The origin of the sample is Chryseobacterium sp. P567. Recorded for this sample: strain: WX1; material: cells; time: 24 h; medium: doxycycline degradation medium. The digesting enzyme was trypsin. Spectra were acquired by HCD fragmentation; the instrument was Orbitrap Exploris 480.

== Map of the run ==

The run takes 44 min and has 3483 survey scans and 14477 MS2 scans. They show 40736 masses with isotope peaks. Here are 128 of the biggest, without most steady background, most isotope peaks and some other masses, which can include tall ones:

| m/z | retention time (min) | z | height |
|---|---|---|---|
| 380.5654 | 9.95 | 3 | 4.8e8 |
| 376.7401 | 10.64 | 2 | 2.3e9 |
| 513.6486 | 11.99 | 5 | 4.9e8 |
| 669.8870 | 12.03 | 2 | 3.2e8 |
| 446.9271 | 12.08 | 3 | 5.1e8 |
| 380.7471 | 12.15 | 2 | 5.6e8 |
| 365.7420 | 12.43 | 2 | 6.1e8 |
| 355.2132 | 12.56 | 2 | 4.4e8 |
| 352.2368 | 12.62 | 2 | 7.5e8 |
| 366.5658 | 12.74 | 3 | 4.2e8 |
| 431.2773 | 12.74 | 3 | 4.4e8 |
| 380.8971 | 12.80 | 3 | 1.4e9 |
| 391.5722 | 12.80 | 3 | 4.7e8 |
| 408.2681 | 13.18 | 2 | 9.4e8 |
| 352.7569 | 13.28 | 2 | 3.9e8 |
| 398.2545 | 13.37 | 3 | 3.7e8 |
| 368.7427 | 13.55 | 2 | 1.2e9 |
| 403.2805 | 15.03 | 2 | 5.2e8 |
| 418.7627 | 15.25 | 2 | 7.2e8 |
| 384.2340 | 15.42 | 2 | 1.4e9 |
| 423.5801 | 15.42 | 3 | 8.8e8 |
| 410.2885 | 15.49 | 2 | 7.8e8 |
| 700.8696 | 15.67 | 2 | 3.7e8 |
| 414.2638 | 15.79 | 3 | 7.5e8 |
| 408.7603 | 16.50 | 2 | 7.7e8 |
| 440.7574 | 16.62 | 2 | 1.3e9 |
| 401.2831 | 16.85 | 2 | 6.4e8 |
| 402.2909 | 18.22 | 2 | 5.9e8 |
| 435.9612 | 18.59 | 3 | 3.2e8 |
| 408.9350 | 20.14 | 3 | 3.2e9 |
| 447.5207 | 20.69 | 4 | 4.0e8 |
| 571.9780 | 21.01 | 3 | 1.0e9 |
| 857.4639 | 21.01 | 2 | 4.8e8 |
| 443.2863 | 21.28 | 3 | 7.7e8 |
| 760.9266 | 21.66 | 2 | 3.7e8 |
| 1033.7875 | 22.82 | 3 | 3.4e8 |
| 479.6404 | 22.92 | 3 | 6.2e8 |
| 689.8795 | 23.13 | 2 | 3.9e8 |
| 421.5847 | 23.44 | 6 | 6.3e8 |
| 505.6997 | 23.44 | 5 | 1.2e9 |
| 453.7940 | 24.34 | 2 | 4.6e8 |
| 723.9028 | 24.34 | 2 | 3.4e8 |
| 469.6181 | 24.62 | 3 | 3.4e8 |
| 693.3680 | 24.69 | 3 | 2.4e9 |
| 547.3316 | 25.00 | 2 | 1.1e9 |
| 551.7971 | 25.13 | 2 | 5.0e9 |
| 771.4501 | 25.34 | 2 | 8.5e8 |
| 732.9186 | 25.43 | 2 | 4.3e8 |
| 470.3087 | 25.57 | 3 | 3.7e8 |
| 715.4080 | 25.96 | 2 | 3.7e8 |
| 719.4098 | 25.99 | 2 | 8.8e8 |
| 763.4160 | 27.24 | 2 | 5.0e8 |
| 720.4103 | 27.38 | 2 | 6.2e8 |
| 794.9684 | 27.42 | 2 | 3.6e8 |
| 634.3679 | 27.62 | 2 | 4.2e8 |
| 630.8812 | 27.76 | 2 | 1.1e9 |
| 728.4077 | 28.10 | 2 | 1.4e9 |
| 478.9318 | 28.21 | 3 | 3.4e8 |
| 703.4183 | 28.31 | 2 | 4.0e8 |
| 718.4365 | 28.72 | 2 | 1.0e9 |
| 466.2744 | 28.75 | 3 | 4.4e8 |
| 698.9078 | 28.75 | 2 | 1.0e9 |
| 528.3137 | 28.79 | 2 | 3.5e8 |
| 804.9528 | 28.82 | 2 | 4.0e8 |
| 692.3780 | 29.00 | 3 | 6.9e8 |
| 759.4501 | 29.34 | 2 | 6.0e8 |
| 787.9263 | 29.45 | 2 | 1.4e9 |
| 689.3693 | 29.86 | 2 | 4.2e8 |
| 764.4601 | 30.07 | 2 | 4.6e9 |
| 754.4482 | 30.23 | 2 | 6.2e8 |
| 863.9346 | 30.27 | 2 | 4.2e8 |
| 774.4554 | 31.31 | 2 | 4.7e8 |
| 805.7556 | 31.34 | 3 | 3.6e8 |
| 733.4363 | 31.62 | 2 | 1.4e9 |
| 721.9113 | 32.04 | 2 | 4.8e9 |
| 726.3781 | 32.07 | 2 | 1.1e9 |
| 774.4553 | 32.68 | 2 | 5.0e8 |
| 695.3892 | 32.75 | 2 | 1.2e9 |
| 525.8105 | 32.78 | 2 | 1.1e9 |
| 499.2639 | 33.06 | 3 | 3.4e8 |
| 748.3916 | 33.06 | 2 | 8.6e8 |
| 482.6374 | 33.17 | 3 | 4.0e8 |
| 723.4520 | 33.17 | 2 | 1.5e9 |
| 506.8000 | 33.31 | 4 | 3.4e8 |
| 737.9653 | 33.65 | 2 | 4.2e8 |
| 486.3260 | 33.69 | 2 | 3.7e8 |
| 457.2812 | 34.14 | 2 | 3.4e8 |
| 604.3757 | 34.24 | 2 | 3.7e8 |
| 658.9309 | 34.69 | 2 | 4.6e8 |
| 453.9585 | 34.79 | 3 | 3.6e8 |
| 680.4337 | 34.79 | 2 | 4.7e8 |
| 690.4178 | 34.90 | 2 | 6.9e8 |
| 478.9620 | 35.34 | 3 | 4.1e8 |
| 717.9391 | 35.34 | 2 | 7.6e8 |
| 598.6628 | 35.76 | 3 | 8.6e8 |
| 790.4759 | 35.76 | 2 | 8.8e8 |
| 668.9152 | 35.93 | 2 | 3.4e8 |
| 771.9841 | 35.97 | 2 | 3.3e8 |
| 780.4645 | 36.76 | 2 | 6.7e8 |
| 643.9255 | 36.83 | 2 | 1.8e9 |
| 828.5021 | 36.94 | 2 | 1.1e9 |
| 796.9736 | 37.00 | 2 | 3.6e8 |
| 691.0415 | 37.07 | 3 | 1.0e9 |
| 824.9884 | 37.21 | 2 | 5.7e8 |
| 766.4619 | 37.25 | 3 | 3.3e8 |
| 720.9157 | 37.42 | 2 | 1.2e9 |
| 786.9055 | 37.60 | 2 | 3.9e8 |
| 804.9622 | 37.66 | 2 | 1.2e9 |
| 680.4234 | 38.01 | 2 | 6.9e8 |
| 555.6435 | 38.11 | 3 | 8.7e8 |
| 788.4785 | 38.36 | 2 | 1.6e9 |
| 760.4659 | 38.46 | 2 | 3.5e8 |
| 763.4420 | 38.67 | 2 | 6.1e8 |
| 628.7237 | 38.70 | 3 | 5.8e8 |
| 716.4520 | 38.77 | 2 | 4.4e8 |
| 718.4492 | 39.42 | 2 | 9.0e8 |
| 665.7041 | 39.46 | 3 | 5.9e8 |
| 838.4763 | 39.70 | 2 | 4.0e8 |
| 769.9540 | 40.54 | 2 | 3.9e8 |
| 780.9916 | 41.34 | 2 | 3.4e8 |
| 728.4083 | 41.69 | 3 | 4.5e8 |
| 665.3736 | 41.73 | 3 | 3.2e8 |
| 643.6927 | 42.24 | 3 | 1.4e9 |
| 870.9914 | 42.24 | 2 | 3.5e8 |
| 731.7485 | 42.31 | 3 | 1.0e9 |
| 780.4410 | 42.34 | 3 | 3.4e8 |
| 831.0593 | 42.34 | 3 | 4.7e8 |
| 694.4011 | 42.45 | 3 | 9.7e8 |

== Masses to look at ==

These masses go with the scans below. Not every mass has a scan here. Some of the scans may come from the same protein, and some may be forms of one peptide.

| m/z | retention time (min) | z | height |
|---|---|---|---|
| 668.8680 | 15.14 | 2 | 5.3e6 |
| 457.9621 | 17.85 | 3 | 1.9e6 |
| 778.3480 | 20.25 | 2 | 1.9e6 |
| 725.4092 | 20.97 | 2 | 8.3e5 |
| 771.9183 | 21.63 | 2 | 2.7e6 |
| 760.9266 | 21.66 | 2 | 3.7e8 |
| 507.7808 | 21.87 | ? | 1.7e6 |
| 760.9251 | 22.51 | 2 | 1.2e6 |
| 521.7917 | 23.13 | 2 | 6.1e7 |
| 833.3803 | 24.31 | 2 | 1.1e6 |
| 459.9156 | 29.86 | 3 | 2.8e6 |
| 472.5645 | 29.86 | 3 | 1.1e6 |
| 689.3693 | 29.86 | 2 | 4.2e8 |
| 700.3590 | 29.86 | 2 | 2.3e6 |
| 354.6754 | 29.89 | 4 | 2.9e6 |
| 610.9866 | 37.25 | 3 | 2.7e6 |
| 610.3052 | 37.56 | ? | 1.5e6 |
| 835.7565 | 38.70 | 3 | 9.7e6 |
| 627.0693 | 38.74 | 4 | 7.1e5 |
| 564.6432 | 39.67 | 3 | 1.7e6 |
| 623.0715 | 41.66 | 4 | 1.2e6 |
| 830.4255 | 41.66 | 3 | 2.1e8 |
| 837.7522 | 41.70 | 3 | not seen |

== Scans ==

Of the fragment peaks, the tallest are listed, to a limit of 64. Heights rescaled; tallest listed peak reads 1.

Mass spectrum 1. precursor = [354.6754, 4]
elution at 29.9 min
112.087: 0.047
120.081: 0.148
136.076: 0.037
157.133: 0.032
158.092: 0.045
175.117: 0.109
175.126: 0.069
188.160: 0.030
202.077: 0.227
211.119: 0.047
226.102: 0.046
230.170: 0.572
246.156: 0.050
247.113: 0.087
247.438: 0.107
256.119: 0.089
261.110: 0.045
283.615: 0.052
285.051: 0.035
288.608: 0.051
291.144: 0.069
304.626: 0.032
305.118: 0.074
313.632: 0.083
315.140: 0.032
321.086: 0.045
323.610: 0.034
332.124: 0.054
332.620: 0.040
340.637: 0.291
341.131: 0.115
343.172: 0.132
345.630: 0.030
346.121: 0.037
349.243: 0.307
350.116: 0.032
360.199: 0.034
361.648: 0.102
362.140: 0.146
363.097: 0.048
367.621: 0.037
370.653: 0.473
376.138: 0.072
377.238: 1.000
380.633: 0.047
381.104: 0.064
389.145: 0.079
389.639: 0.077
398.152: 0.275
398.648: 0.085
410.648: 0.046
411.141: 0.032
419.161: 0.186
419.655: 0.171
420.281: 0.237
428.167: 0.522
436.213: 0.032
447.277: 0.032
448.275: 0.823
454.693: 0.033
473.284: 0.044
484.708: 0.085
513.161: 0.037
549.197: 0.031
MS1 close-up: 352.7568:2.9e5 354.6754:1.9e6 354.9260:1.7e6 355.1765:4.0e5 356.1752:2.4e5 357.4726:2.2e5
Peak annotations: 175.117 is y1 +R, 246.156 is y2 +A, 360.199 is y3 +N, 473.284 is y4 +L, 313.632 is y5++ +D[+37.9469], 370.653 is y6++ +N, 428.167 is y7++ +D, 484.708 is y8++ +I, 377.238 is b1 +[+229.1629]-F, 448.275 is b2 +A, 158.092 is y1-NH3, 343.172 is y3-NH3, 304.626 is y5-H2O++, 305.118 is y5-NH3++, 361.648 is y6-H2O++, 362.140 is y6-NH3++, 419.161 is y7-H2O++, 419.655 is y7-NH3++, 349.243 is a1, 420.281 is a2, 112.087 is R-NH3 immonium, 120.081 is F immonium, 230.170 is tag ion
Sequence: [+229.1629]-FAIDNDLNAR with a calcium ion in place of two protons (+37.947 Da); the site is not settled (90%)

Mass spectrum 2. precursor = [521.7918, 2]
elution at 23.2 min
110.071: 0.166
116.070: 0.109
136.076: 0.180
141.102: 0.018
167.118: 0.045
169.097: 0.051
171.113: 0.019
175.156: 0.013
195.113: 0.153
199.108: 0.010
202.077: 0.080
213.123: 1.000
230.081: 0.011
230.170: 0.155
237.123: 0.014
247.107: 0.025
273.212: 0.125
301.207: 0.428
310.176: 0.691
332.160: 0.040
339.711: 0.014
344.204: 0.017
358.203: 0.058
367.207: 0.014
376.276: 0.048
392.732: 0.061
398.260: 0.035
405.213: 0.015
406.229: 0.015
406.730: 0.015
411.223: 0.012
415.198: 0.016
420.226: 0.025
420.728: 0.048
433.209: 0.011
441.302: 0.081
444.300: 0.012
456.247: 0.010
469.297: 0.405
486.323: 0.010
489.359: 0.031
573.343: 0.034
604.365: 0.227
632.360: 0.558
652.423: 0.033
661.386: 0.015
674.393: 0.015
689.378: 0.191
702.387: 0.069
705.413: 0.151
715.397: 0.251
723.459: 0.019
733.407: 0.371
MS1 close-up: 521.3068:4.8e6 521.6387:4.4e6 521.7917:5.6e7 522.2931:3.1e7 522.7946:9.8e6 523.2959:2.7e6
Peak annotations: 116.070 is y1 +P, 213.123 is y2 +P, 310.176 is y3 +P, 411.223 is y4 +T, 301.207 is b1 +[+229.1629]-A, 398.260 is b2 +P, 469.297 is b3 +A, 632.360 is b4 +Y, 733.407 is b5 +T, 195.113 is y2-H2O, 715.397 is b5-H2O, 273.212 is a1, 441.302 is a3, 604.365 is a4, 705.413 is a5, 141.102 is internal PA-CO, 169.097 is internal PA, 171.113 is internal TP-CO, 199.108 is internal TP, 332.160 is internal PAY, 433.209 is internal PAYT, 136.076 is Y immonium, 230.170 is tag ion
Sequence: [+229.1629]-APAYTPPP (99%)

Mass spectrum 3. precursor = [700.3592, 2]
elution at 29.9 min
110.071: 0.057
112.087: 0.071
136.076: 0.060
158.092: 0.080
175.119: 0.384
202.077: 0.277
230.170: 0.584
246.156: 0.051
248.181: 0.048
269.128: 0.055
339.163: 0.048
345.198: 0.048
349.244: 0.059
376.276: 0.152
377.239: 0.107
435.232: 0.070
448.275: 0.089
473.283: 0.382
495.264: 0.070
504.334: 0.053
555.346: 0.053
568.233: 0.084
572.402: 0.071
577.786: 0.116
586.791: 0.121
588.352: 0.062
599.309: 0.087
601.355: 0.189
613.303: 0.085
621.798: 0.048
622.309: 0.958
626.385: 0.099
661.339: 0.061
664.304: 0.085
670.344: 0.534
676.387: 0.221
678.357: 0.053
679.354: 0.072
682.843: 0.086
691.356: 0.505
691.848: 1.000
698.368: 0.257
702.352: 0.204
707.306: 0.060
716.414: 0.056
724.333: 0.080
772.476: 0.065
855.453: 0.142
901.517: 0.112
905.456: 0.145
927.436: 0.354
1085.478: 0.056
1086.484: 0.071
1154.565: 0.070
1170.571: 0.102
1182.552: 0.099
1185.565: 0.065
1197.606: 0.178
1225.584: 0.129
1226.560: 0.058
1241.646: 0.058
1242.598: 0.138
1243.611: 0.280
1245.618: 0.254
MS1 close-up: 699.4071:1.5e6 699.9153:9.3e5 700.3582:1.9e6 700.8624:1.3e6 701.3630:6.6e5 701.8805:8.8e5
Compared with scan 1, this peptide measures about 15.97 Da lighter. The peaks in common include that scan's b1, b2, y1, y2 and y4.
Peak annotations: 175.119 is y1 +R, 246.156 is y2 +A, 473.283 is y4 +LN, 702.352 is y6 +ND, 377.239 is b1 +[+229.1629]-F, 448.275 is b2 +A, 698.368 is b4 +ID[+21.9819], 927.436 is b6 +ND, 1154.565 is b8 +LN, 158.092 is y1-NH3, 349.244 is a1, 691.356 is precursor-H2O++, 691.848 is precursor-NH3++, 112.087 is R-NH3 immonium, 230.170 is tag ion
Sequence: [+229.1629]-FAIDNDLNAR with a sodium ion in place of a proton (+21.982 Da); the site is not settled (90%)

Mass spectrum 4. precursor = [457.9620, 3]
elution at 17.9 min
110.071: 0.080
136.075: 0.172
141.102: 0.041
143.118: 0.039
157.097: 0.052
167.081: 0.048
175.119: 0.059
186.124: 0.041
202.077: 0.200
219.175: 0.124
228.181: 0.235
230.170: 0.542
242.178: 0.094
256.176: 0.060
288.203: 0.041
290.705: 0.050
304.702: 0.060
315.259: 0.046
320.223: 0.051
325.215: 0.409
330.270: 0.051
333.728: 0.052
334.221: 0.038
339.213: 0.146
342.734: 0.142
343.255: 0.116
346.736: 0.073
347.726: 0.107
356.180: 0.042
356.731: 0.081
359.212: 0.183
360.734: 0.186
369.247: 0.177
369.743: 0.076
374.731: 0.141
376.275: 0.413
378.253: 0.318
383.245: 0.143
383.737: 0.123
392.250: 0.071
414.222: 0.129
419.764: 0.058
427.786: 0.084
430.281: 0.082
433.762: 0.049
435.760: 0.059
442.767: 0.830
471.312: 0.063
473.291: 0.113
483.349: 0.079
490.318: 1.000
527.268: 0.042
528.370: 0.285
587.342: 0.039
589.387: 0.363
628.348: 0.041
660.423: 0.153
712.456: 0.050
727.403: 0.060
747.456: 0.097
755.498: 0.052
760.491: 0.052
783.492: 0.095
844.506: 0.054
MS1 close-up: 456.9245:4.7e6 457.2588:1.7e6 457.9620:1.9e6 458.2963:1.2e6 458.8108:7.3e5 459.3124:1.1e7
Peak annotations: 376.275 is y1 +K[+229.1629], 490.318 is y2 +N, 589.387 is y3 +V, 783.492 is b5, 392.250 is b5++, 473.291 is y2-NH3, 383.245 is b5-H2O++, 383.737 is b5-NH3++, 755.498 is a5, 230.170 is tag ion
Sequence: LK[+229.1629]PSQVNK[+229.1629] (35%)

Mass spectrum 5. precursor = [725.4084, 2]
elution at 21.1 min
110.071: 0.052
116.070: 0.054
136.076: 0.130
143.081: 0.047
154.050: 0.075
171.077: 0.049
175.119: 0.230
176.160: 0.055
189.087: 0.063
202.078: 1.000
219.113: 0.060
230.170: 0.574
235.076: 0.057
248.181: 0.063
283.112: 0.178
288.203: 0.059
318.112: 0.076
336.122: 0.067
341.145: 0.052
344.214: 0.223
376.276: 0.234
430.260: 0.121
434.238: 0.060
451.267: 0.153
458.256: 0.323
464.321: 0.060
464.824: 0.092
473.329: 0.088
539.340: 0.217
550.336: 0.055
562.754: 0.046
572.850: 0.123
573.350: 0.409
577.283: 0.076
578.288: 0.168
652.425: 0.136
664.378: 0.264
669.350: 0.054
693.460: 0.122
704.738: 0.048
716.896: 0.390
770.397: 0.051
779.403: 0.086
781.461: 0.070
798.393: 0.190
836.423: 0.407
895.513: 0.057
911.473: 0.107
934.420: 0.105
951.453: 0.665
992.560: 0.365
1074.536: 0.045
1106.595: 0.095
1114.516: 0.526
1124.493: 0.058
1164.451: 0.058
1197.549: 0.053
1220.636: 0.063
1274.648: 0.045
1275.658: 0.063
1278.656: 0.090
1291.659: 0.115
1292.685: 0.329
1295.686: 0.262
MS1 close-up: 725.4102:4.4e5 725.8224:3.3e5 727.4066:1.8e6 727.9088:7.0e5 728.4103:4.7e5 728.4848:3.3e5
Peak annotations: 376.276 is y1 +K[+229.1629], 539.340 is y2 +Y, 652.425 is y3 +I, 781.461 is y4 +E, 895.513 is y5 +N, 992.560 is y6 +P, 1106.595 is y7 +N, 344.214 is b1 +[+229.1629]-N, 458.256 is b2 +N, 669.350 is b4 +PN, 798.393 is b5 +E, 911.473 is b6 +I, 1074.536 is b7 +Y, 430.260 is a2, 770.397 is a5, 716.896 is precursor-NH3++, 341.145 is internal PNE, 136.076 is Y immonium, 230.170 is tag ion
Sequence: [+229.1629]-NNPNEIYK[+229.1629] (99%)

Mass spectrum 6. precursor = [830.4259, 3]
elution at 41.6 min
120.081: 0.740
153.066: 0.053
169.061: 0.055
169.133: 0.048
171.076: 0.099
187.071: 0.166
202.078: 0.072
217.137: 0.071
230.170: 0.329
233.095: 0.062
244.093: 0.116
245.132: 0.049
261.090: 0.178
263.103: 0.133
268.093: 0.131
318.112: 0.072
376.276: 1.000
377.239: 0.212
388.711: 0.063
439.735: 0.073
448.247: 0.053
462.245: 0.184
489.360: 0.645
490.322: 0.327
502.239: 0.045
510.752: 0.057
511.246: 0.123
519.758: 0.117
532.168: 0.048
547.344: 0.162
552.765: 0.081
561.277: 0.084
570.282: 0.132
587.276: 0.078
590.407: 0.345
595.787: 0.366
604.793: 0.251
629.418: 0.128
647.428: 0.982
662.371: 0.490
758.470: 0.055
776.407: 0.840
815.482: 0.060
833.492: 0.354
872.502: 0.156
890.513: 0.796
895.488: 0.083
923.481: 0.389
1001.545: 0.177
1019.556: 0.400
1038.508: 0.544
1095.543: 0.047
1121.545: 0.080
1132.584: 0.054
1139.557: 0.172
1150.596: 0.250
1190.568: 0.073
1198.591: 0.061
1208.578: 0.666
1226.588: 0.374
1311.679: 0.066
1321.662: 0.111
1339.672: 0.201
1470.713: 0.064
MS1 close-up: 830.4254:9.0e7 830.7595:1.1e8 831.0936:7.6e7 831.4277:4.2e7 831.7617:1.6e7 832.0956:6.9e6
Peak annotations: 376.276 is y1 +K[+229.1629], 489.360 is y2 +L, 590.407 is y3 +T, 647.428 is y4 +G, 833.492 is y6 +GE, 890.513 is y7 +G, 1019.556 is y8 +E, 1150.596 is y9 +M, 377.239 is b1 +[+229.1629]-F, 490.322 is b2 +L, 547.344 is b3 +G, 662.371 is b4 +D, 776.407 is b5 +N, 923.481 is b6 +F, 1038.508 is b7 +D, 1139.557 is b8 +T, 1226.588 is b9 +S, 1339.672 is b10 +L, 1470.713 is b11 +M, 629.418 is y4-H2O, 815.482 is y6-H2O, 872.502 is y7-H2O, 1001.545 is y8-H2O, 1132.584 is y9-H2O, 1121.545 is b8-H2O, 1208.578 is b9-H2O, 1321.662 is b10-H2O, 895.488 is a6, 1198.591 is a9, 1311.679 is a10, 169.061 is internal EG-H2O, 187.071 is internal EG, 217.137 is internal LM-CO, 233.095 is internal ME-CO, 244.093 is internal EGG, 245.132 is internal LM, 261.090 is internal ME, 263.103 is internal FD, 318.112 is internal MEG, 120.081 is F immonium, 230.170 is tag ion
Sequence: [+229.1629]-FLGDNFDTSLMEGGEGTLK[+229.1629] (99%)

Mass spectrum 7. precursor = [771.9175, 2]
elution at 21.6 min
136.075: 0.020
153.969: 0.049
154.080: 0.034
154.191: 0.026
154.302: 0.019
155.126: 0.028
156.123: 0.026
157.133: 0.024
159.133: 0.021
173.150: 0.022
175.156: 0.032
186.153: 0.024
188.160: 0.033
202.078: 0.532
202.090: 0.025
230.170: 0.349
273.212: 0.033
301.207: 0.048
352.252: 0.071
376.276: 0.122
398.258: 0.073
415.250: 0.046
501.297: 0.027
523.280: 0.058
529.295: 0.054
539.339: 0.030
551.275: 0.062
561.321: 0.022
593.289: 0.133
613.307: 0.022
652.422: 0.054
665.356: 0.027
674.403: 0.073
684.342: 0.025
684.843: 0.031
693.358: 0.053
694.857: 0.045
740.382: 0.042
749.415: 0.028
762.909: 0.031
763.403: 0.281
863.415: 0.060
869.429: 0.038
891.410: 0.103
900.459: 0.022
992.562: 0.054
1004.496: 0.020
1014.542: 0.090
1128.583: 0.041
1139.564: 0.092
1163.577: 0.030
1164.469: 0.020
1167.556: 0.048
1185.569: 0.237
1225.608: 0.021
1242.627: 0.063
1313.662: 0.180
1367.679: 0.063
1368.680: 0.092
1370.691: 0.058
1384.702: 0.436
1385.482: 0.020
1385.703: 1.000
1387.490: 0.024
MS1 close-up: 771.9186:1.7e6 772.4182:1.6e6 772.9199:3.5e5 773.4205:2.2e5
Compared with scan 5, the neutral mass is about 93.02 Da heavier. The peaks in common include scan 5's y1, y2 and y3. Moved by the same mass: that scan's b5 to 891.410 (b6 here), b6 to 1004.496 (b7 here), b7 to 1167.556 (b8 here).
Peak annotations: 376.276 is y1 +K[+229.1629], 539.339 is y2 +Y, 652.422 is y3 +I, 1014.542 is y6 +PNE[+21.9819], 1128.583 is y7 +N, 1242.627 is y8 +N, 301.207 is b1 +[+229.1629]-A, 415.250 is b2 +N, 529.295 is b3 +N, 740.382 is b5 +PN, 891.410 is b6 +E[+21.9819], 1004.496 is b7 +I, 1167.556 is b8 +Y, 900.459 is y5-NH3, 1225.608 is y8-NH3, 613.307 is y8-NH3++, 273.212 is a1, 501.297 is a3, 863.415 is a6, 1139.564 is a8, 762.909 is precursor-H2O++, 763.403 is precursor-NH3++, 136.075 is Y immonium, 230.170 is tag ion
Sequence: [+229.1629]-ANNPNEIYK[+229.1629] plus a sodium ion in place of a proton (+21.982 Da), site not determined (90%)

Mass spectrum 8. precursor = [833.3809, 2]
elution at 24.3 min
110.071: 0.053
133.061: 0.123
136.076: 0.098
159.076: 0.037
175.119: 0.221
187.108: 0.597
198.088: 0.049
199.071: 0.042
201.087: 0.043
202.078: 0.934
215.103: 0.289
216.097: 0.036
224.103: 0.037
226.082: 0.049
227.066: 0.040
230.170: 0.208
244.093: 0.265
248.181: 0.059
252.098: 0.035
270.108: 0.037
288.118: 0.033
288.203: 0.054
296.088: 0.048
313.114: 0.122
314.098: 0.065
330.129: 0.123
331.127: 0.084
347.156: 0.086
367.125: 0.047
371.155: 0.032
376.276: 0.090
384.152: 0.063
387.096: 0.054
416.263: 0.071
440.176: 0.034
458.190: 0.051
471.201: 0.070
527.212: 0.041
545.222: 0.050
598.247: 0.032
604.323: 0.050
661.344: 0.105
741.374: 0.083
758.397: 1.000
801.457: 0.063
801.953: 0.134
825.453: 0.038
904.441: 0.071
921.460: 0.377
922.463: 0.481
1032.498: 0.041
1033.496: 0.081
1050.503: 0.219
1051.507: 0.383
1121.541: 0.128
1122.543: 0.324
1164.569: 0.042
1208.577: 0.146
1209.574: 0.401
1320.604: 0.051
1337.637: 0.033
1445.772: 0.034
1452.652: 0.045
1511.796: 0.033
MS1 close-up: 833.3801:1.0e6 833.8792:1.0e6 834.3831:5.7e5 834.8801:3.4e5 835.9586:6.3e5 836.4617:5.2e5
Peak annotations: 175.119 is y1 +R, 288.203 is y2 +L, 416.263 is y4 +GA, 604.323 is y6 +GM, 661.344 is y7 +G, 758.397 is y8 +P, 921.460 is y9 +Y, 1050.503 is y10 +E, 1121.541 is y11 +A, 1208.577 is y12 +S, 215.103 is b2 +DV, 330.129 is b3 +D, 458.190 is b4 +Q, 545.222 is b5 +S, 741.374 is y8-NH3, 904.441 is y9-NH3, 1032.498 is y10-H2O, 440.176 is b4-H2O, 527.212 is b5-H2O, 598.247 is b6-H2O, 187.108 is a2, 159.076 is internal SA, 198.088 is internal QS-H2O, 201.087 is internal AE, 216.097 is internal QS, 244.093 is internal DQ, 270.108 is internal SAE-H2O, 288.118 is internal SAE, 313.114 is internal DQS-H2O, 331.127 is internal DQS, 471.201 is internal PGGMGA, 136.076 is Y immonium
Sequence: DVDQSAEYPGGMGALR (99%)

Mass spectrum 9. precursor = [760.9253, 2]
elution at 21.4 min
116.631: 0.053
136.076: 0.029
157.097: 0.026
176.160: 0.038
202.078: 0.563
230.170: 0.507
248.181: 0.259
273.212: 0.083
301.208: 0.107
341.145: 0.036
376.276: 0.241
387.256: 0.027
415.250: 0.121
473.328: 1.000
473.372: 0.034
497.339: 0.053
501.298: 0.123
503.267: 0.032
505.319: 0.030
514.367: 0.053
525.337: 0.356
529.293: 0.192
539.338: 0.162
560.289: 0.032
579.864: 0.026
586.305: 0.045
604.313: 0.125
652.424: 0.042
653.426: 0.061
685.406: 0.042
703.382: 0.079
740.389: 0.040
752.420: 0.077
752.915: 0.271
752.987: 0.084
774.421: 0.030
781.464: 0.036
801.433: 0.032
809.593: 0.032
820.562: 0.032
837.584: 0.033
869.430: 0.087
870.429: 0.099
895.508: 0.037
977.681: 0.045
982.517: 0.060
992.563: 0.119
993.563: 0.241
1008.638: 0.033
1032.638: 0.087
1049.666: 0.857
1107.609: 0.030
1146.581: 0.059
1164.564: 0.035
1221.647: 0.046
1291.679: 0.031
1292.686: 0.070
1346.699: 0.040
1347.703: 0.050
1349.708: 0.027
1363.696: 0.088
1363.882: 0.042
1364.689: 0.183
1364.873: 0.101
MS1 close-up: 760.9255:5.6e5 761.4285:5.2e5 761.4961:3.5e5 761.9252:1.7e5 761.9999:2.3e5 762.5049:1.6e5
Relative to scan 7, the neutral mass is about 21.98 Da lighter. Shared peaks include scan 7's b1, b2, b3, b5, y1, y2 and y3. Shifted by that mass: that scan's b6 to 869.430, b7 to 982.517, y6 to 992.563.
Peak annotations: 376.276 is y1 +K[+229.1629], 539.338 is y2 +Y, 652.424 is y3 +I, 781.464 is y4 +E, 895.508 is y5 +N, 992.563 is y6 +P, 301.208 is b1 +[+229.1629]-A, 415.250 is b2 +N, 529.293 is b3 +N, 740.389 is b5 +PN, 869.430 is b6 +E, 982.517 is b7 +I, 273.212 is a1, 387.256 is a2, 501.298 is a3, 752.420 is precursor-NH3++, 341.145 is internal PNE, 136.076 is Y immonium, 230.170 is tag ion
Sequence: [+229.1629]-ANNPNEIYK[+229.1629] (99%)

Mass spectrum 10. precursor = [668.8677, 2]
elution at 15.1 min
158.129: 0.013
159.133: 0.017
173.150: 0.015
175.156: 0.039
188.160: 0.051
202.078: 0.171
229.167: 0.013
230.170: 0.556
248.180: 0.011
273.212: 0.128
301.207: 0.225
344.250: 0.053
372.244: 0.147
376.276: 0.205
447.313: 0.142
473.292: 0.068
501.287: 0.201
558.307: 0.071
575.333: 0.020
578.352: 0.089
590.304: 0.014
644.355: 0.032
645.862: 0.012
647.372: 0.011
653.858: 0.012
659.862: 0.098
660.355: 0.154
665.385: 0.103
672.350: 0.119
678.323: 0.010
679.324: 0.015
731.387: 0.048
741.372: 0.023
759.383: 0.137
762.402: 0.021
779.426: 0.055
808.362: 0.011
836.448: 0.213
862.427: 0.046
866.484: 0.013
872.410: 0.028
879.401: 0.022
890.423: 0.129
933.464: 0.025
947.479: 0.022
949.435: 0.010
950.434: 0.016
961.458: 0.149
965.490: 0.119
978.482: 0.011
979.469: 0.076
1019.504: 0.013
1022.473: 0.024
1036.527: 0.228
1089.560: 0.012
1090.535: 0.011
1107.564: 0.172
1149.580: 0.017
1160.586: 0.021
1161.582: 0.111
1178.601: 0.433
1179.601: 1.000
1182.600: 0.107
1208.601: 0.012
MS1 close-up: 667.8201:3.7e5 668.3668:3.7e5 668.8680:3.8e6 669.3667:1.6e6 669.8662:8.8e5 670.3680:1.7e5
Peak annotations: 376.276 is y1 +K[+229.1629], 447.313 is y2 +A, 578.352 is y3 +M, 665.385 is y4 +S, 779.426 is y5 +N, 836.448 is y6 +G, 965.490 is y7 +E, 1036.527 is y8 +A, 301.207 is b1 +[+229.1629]-A, 372.244 is b2 +A, 501.287 is b3 +E, 558.307 is b4 +G, 672.350 is b5 +N, 759.383 is b6 +S, 890.423 is b7 +M, 961.458 is b8 +A, 647.372 is y4-H2O, 762.402 is y5-NH3, 947.479 is y7-H2O, 1019.504 is y8-NH3, 741.372 is b6-H2O, 872.410 is b7-H2O, 273.212 is a1, 344.250 is a2, 473.292 is a3, 644.355 is a5, 731.387 is a6, 862.427 is a7, 933.464 is a8, 659.862 is precursor-H2O++, 660.355 is precursor-NH3++, 230.170 is tag ion
Sequence: [+229.1629]-AAEGNSMAK[+229.1629] (99%)

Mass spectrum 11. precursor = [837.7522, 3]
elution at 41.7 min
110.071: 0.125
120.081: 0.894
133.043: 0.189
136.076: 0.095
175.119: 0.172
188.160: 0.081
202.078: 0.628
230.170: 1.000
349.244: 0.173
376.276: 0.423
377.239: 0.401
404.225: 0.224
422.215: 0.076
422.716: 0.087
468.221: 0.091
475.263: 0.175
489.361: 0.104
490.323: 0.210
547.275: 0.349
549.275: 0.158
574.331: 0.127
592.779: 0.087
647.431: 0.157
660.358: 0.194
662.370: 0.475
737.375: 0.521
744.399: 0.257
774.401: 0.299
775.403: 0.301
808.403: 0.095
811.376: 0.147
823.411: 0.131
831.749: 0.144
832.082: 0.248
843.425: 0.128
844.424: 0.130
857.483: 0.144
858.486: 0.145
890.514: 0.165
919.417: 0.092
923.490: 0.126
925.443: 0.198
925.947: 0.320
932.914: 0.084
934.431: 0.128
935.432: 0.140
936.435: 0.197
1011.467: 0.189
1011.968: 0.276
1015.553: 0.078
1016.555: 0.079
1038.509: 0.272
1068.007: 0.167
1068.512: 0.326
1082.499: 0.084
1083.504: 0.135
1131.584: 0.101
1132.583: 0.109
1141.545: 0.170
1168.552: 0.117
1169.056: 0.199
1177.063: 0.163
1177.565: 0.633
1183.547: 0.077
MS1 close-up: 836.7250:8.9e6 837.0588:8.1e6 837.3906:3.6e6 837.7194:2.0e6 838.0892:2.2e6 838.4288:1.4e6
Compared with scan 6, the neutral mass is about 21.98 Da heavier. Shared peaks include that scan's b2, b4, b6, b7, y1, y2, y4 and y7.
Peak annotations: 376.276 is y1 +K[+229.1629], 489.361 is y2 +L, 647.431 is y4 +GT, 890.514 is y7 +GGE, 737.375 is y12++, 925.443 is y15++ +NFD, 1011.467 is y17++ +GD, 1068.007 is y18++ +L, 377.239 is b1 +[+229.1629]-F, 490.323 is b2 +L, 662.370 is b4 +GD, 923.490 is b6 +NF, 1038.509 is b7 +D, 349.244 is a1, 831.749 is precursor-H2O+++, 832.082 is precursor-NH3+++, 120.081 is F immonium, 230.170 is tag ion, 925.947 is y15++ 13C, 1011.968 is y17++ 13C, 1068.512 is y18++ 13C
Sequence: [+229.1629]-FLGDNFDTSLMEGGEGTLK[+229.1629] and a sodium ion in place of a proton (+21.982 Da), position not fixed by the fragments (90%)

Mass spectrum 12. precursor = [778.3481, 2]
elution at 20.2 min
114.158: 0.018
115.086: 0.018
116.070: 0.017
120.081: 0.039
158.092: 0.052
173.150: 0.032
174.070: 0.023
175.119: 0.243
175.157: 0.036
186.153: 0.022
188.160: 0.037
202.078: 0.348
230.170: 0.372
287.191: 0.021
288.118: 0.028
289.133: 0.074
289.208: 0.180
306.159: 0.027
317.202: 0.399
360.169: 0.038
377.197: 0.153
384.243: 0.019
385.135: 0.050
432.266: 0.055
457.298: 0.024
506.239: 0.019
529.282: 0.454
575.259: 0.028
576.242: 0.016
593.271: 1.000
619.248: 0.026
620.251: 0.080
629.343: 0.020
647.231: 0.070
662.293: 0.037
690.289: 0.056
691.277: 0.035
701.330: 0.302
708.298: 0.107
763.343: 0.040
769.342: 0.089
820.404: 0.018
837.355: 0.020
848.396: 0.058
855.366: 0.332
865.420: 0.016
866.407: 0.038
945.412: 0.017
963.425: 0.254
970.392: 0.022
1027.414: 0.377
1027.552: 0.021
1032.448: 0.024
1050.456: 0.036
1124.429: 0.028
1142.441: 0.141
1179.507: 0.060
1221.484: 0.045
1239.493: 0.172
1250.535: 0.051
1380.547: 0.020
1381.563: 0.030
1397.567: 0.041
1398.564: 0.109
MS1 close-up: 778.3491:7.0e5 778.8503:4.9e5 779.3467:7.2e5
Peak annotations: 175.119 is y1 +R, 306.159 is y2 +M, 377.197 is y3 +A, 506.239 is y4 +E, 593.271 is y5 +S, 708.298 is y6 +N[+0.9840], 855.366 is y7 +F, 970.392 is y8 +D, 1027.414 is y9 +G, 1142.441 is y10 +N[+0.9840], 1239.493 is y11 +P, 620.251 is y11++, 317.202 is b1 +[+229.1629]-S, 529.282 is b3 +PN[+0.9840], 701.330 is b5 +GD, 848.396 is b6 +F, 963.425 is b7 +N[+0.9840], 1050.456 is b8 +S, 1179.507 is b9 +E, 1250.535 is b10 +A, 158.092 is y1-NH3, 289.133 is y2-NH3, 360.169 is y3-NH3, 575.259 is y5-H2O, 576.242 is y5-NH3, 690.289 is y6-H2O, 691.277 is y6-NH3, 837.355 is y7-H2O, 1124.429 is y10-H2O, 1221.484 is y11-H2O, 945.412 is b7-H2O, 1032.448 is b8-H2O, 289.208 is a1, 820.404 is a6, 769.342 is precursor-H2O++, 288.118 is internal SEA, 385.135 is internal PN[+0.9840]GD, 647.231 is internal PN[+0.9840]GDFN[+0.9840], 120.081 is F immonium, 230.170 is tag ion
Sequence: [+229.1629]-SPN[+0.9840]GDFN[+0.9840]SEAMR (99%)

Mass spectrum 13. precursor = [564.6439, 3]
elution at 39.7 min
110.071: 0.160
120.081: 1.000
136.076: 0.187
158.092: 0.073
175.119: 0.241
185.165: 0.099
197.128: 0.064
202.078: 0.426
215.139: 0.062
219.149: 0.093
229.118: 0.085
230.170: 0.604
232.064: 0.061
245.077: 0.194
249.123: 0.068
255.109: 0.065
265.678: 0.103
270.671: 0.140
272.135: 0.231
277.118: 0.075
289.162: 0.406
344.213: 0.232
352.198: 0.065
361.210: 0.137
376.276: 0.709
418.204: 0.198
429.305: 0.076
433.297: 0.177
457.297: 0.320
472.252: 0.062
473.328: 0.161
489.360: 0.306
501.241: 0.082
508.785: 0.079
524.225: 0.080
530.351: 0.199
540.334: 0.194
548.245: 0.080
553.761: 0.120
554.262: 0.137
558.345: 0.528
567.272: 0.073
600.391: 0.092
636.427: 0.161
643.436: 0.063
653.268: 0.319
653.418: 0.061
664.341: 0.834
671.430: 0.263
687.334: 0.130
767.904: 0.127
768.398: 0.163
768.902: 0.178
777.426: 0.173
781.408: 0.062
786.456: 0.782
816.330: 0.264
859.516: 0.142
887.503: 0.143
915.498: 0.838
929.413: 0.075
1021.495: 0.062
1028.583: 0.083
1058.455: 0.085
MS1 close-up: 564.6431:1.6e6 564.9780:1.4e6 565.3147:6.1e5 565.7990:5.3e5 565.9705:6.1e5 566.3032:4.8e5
Peak annotations: 175.119 is y1 +R, 289.162 is y2 +N, 418.204 is y3 +E, 664.341 is y5 +VF, 777.426 is y6 +I, 1021.495 is y8 +DE, 344.213 is b1 +[+229.1629]-N, 457.297 is b2 +L, 558.345 is b3 +T, 671.430 is b4 +L, 786.456 is b5 +D, 915.498 is b6 +E, 1028.583 is b7 +I, 158.092 is y1-NH3, 272.135 is y2-NH3, 548.245 is y4-NH3, 540.334 is b3-H2O, 653.418 is b4-H2O, 429.305 is a2, 530.351 is a3, 643.436 is a4, 887.503 is a6, 197.128 is internal LT-H2O, 215.139 is internal LT, 229.118 is internal LD, 245.077 is internal DE, 249.123 is internal FE-CO, 277.118 is internal FE, 120.081 is F immonium, 230.170 is tag ion
Sequence: [+229.1629]-NLTLDEIVFENR (99%)

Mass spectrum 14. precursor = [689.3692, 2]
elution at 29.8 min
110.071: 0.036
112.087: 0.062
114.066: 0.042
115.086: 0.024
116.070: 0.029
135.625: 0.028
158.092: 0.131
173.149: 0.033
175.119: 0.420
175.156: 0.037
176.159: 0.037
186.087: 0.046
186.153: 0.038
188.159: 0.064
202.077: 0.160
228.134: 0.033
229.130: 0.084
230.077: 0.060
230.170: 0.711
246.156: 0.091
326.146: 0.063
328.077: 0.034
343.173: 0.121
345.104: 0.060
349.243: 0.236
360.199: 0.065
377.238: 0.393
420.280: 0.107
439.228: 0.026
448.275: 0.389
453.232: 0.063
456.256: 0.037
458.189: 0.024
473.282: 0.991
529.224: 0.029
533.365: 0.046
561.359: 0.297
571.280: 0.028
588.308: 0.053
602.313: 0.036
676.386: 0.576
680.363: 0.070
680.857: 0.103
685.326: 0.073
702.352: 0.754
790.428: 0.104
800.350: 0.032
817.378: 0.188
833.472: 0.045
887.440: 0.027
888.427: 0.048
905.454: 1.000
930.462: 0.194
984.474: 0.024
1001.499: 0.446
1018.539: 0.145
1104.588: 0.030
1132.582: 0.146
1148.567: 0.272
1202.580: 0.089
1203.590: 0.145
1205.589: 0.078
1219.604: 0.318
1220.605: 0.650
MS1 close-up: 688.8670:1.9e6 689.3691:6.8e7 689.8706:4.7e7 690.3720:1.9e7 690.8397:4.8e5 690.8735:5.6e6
Compared with scan 3, the neutral mass is about 21.98 Da lighter. The peaks in common include that scan's b1, b2, y1, y2, y4 and y6. Moved by the same mass: scan 3's b4 to 676.386, b6 to 905.454, b8 to 1132.582.
Peak annotations: 175.119 is y1 +R, 246.156 is y2 +A, 360.199 is y3 +N, 473.282 is y4 +L, 588.308 is y5 +D, 702.352 is y6 +N, 817.378 is y7 +D, 930.462 is y8 +I, 1001.499 is y9 +A, 377.238 is b1 +[+229.1629]-F, 448.275 is b2 +A, 561.359 is b3 +I, 676.386 is b4 +D, 790.428 is b5 +N, 905.454 is b6 +D, 1018.539 is b7 +L, 1132.582 is b8 +N, 158.092 is y1-NH3, 229.130 is y2-NH3, 343.173 is y3-NH3, 456.256 is y4-NH3, 571.280 is y5-NH3, 685.326 is y6-NH3, 800.350 is y7-NH3, 984.474 is y9-NH3, 887.440 is b6-H2O, 888.427 is b6-NH3, 349.243 is a1, 420.280 is a2, 533.365 is a3, 1104.588 is a8, 680.363 is precursor-H2O++, 680.857 is precursor-NH3++, 186.087 is internal NA, 228.134 is internal LN, 230.077 is internal DN, 345.104 is internal DND, 458.189 is internal IDND, 112.087 is R-NH3 immonium, 230.170 is tag ion
Sequence: [+229.1629]-FAIDNDLNAR (99%)

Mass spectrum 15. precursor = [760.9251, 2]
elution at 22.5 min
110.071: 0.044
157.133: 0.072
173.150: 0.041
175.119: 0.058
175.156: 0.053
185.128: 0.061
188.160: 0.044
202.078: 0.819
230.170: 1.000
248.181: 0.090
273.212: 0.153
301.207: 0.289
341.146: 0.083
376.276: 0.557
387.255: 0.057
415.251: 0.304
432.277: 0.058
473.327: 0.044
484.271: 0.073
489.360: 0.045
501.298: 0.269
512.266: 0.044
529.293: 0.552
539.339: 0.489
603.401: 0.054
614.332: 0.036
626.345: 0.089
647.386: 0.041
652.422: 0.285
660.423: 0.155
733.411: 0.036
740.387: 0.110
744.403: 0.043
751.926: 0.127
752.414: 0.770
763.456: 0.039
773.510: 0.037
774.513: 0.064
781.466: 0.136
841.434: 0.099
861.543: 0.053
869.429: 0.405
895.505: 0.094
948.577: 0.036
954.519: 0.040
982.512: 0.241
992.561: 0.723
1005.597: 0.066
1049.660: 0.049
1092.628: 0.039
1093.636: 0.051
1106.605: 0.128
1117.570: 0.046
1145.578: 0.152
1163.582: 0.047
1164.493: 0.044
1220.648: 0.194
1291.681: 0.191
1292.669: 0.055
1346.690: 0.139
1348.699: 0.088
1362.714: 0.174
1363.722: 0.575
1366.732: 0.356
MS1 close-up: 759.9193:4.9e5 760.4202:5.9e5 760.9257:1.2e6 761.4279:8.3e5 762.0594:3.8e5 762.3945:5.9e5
The same precursor as scan 9. Shared peaks include that scan's b6, b7, y1, y2, y3, y4, y5 and y6.
Peak annotations: 376.276 is y1 +K[+229.1629], 539.339 is y2 +Y, 652.422 is y3 +I, 781.466 is y4 +E, 895.505 is y5 +N, 992.561 is y6 +P, 1106.605 is y7 +N, 1220.648 is y8 +N, 301.207 is b1 +[+229.1629]-A, 415.251 is b2 +N, 529.293 is b3 +N, 626.345 is b4 +P, 740.387 is b5 +N, 869.429 is b6 +E, 982.512 is b7 +I, 1145.578 is b8 +Y, 763.456 is y4-H2O, 512.266 is b3-NH3, 273.212 is a1, 387.255 is a2, 501.298 is a3, 841.434 is a6, 954.519 is a7, 751.926 is precursor-H2O++, 752.414 is precursor-NH3++, 341.146 is internal PNE, 230.170 is tag ion
Sequence: [+229.1629]-ANNPNEIYK[+229.1629] (99%)

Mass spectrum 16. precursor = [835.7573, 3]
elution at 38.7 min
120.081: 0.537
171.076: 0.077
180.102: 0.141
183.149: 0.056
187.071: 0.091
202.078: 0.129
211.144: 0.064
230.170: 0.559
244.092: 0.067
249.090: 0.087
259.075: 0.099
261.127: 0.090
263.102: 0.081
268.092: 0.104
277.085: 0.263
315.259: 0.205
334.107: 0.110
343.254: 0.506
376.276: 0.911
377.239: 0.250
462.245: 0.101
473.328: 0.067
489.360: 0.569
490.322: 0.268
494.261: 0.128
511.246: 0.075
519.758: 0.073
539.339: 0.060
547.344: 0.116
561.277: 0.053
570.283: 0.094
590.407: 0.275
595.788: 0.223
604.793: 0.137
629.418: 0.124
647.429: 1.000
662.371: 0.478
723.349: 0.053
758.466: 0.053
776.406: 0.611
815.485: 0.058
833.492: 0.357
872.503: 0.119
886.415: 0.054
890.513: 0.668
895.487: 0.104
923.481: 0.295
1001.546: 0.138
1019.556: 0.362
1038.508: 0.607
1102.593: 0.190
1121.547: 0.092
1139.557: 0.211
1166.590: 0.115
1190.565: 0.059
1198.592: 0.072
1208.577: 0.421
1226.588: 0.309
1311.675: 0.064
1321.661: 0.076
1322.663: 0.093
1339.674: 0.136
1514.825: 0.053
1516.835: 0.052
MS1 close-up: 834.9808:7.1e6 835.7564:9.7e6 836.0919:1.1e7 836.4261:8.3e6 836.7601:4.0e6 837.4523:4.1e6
Compared with scan 6, this peptide measures about 15.99 Da heavier. The peaks in common include scan 6's b10, y1, y2, y3, y4, y6, y7 and y8. Moved by the same mass: scan 6's y9 to 1166.590.
Peak annotations: 376.276 is y1 +K[+229.1629], 489.360 is y2 +L, 590.407 is y3 +T, 647.429 is y4 +G, 833.492 is y6 +GE, 890.513 is y7 +G, 1019.556 is y8 +E, 1166.590 is y9 +M[+15.9949], 377.239 is b1 +[+229.1629]-F, 490.322 is b2 +L, 547.344 is b3 +G, 662.371 is b4 +D, 923.481 is b6 +NF, 1038.508 is b7 +D, 1139.557 is b8 +T, 1226.588 is b9 +S, 1339.674 is b10 +L, 629.418 is y4-H2O, 758.466 is y5-H2O, 815.485 is y6-H2O, 872.503 is y7-H2O, 1001.546 is y8-H2O, 1102.593 is y9-CH4SO, 1121.547 is b8-H2O, 1208.577 is b9-H2O, 1321.661 is b10-H2O, 895.487 is a6, 1198.592 is a9, 1311.675 is a10, 187.071 is internal EG, 244.092 is internal EGG, 249.090 is internal M[+15.9949]E-CO, 259.075 is internal M[+15.9949]E-H2O, 261.127 is internal LM[+15.9949], 263.102 is internal FD, 277.085 is internal M[+15.9949]E, 334.107 is internal M[+15.9949]EG, 120.081 is F immonium, 230.170 is tag ion, 1322.663 is b10-H2O 13C
Sequence: [+229.1629]-FLGDNFDTSLM[+15.9949]EGGEGTLK[+229.1629] (99%)

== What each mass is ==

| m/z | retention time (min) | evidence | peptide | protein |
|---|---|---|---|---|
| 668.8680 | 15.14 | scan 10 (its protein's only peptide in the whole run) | [+229.1629]-AAEGNSMAK[+229.1629] | HlyC/CorC family transporter (A0A411DIB7) (rests on one peptide) |
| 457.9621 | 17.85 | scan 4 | LK[+229.1629]PSQVNK[+229.1629] (only a guess) | a variant or close relative of 4Fe-4S dicluster domain-containing protein (A0A411DRM4), if the peptide is right |
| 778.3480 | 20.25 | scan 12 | [+229.1629]-SPN[+0.9840]GDFN[+0.9840]SEAMR | TonB family protein (A0A411DI79) |
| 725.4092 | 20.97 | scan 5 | [+229.1629]-NNPNEIYK[+229.1629] | TonB family protein (A0A411DI79) |
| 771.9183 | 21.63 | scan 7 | [+229.1629]-ANNPNEIYK[+229.1629] with a sodium ion in place of a proton (+21.982 Da) (unlocalised) | TonB family protein (A0A411DI79) |
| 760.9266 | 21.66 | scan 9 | [+229.1629]-ANNPNEIYK[+229.1629] | TonB family protein (A0A411DI79) |
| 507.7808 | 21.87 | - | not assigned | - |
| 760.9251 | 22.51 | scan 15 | [+229.1629]-ANNPNEIYK[+229.1629] | TonB family protein (A0A411DI79) |
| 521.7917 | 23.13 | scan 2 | [+229.1629]-APAYTPPP | TonB family protein (A0A411DI79) |
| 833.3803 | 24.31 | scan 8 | DVDQSAEYPGGMGALR | TonB family protein (A0A411DI79) |
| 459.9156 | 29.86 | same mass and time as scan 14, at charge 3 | [+229.1629]-FAIDNDLNAR | a variant or close relative of 4Fe-4S dicluster domain-containing protein (A0A411DRM4) |
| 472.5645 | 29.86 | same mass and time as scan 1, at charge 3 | [+229.1629]-FAIDNDLNAR with a calcium ion in place of two protons (+37.947 Da); the site is not settled | a variant or close relative of 4Fe-4S dicluster domain-containing protein (A0A411DRM4) |
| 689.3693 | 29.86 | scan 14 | [+229.1629]-FAIDNDLNAR | a variant or close relative of 4Fe-4S dicluster domain-containing protein (A0A411DRM4) |
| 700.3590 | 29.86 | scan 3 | [+229.1629]-FAIDNDLNAR with a sodium ion in place of a proton (+21.982 Da); the site is not settled | a variant or close relative of 4Fe-4S dicluster domain-containing protein (A0A411DRM4) |
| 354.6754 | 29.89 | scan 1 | [+229.1629]-FAIDNDLNAR plus a calcium ion in place of two protons (+37.947 Da), site not determined | a variant or close relative of 4Fe-4S dicluster domain-containing protein (A0A411DRM4) |
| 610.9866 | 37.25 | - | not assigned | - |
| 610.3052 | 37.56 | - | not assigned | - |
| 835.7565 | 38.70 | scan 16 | [+229.1629]-FLGDNFDTSLM[+15.9949]EGGEGTLK[+229.1629] | TonB family protein (A0A411DI79) |
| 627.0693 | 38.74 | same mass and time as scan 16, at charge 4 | [+229.1629]-FLGDNFDTSLM[+15.9949]EGGEGTLK[+229.1629] | TonB family protein (A0A411DI79) |
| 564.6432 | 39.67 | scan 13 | [+229.1629]-NLTLDEIVFENR | TonB family protein (A0A411DI79) |
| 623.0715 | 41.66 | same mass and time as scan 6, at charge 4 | [+229.1629]-FLGDNFDTSLMEGGEGTLK[+229.1629] | TonB family protein (A0A411DI79) |
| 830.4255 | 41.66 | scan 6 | [+229.1629]-FLGDNFDTSLMEGGEGTLK[+229.1629] | TonB family protein (A0A411DI79) |
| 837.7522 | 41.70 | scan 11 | [+229.1629]-FLGDNFDTSLMEGGEGTLK[+229.1629] + a sodium ion in place of a proton (+21.982 Da) (site open) | TonB family protein (A0A411DI79) |

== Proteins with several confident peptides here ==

- Scans 2, 5, 6, 7, 8, 9, 11, 12, 13, 15 and 16: 7 peptides of TonB family protein (EU348_01930, A0A411DI79, Chryseobacterium indologenes). These scans cover residues 10-21, 149-156, 172-196, 198-216 and 238-249 of its 280 residues.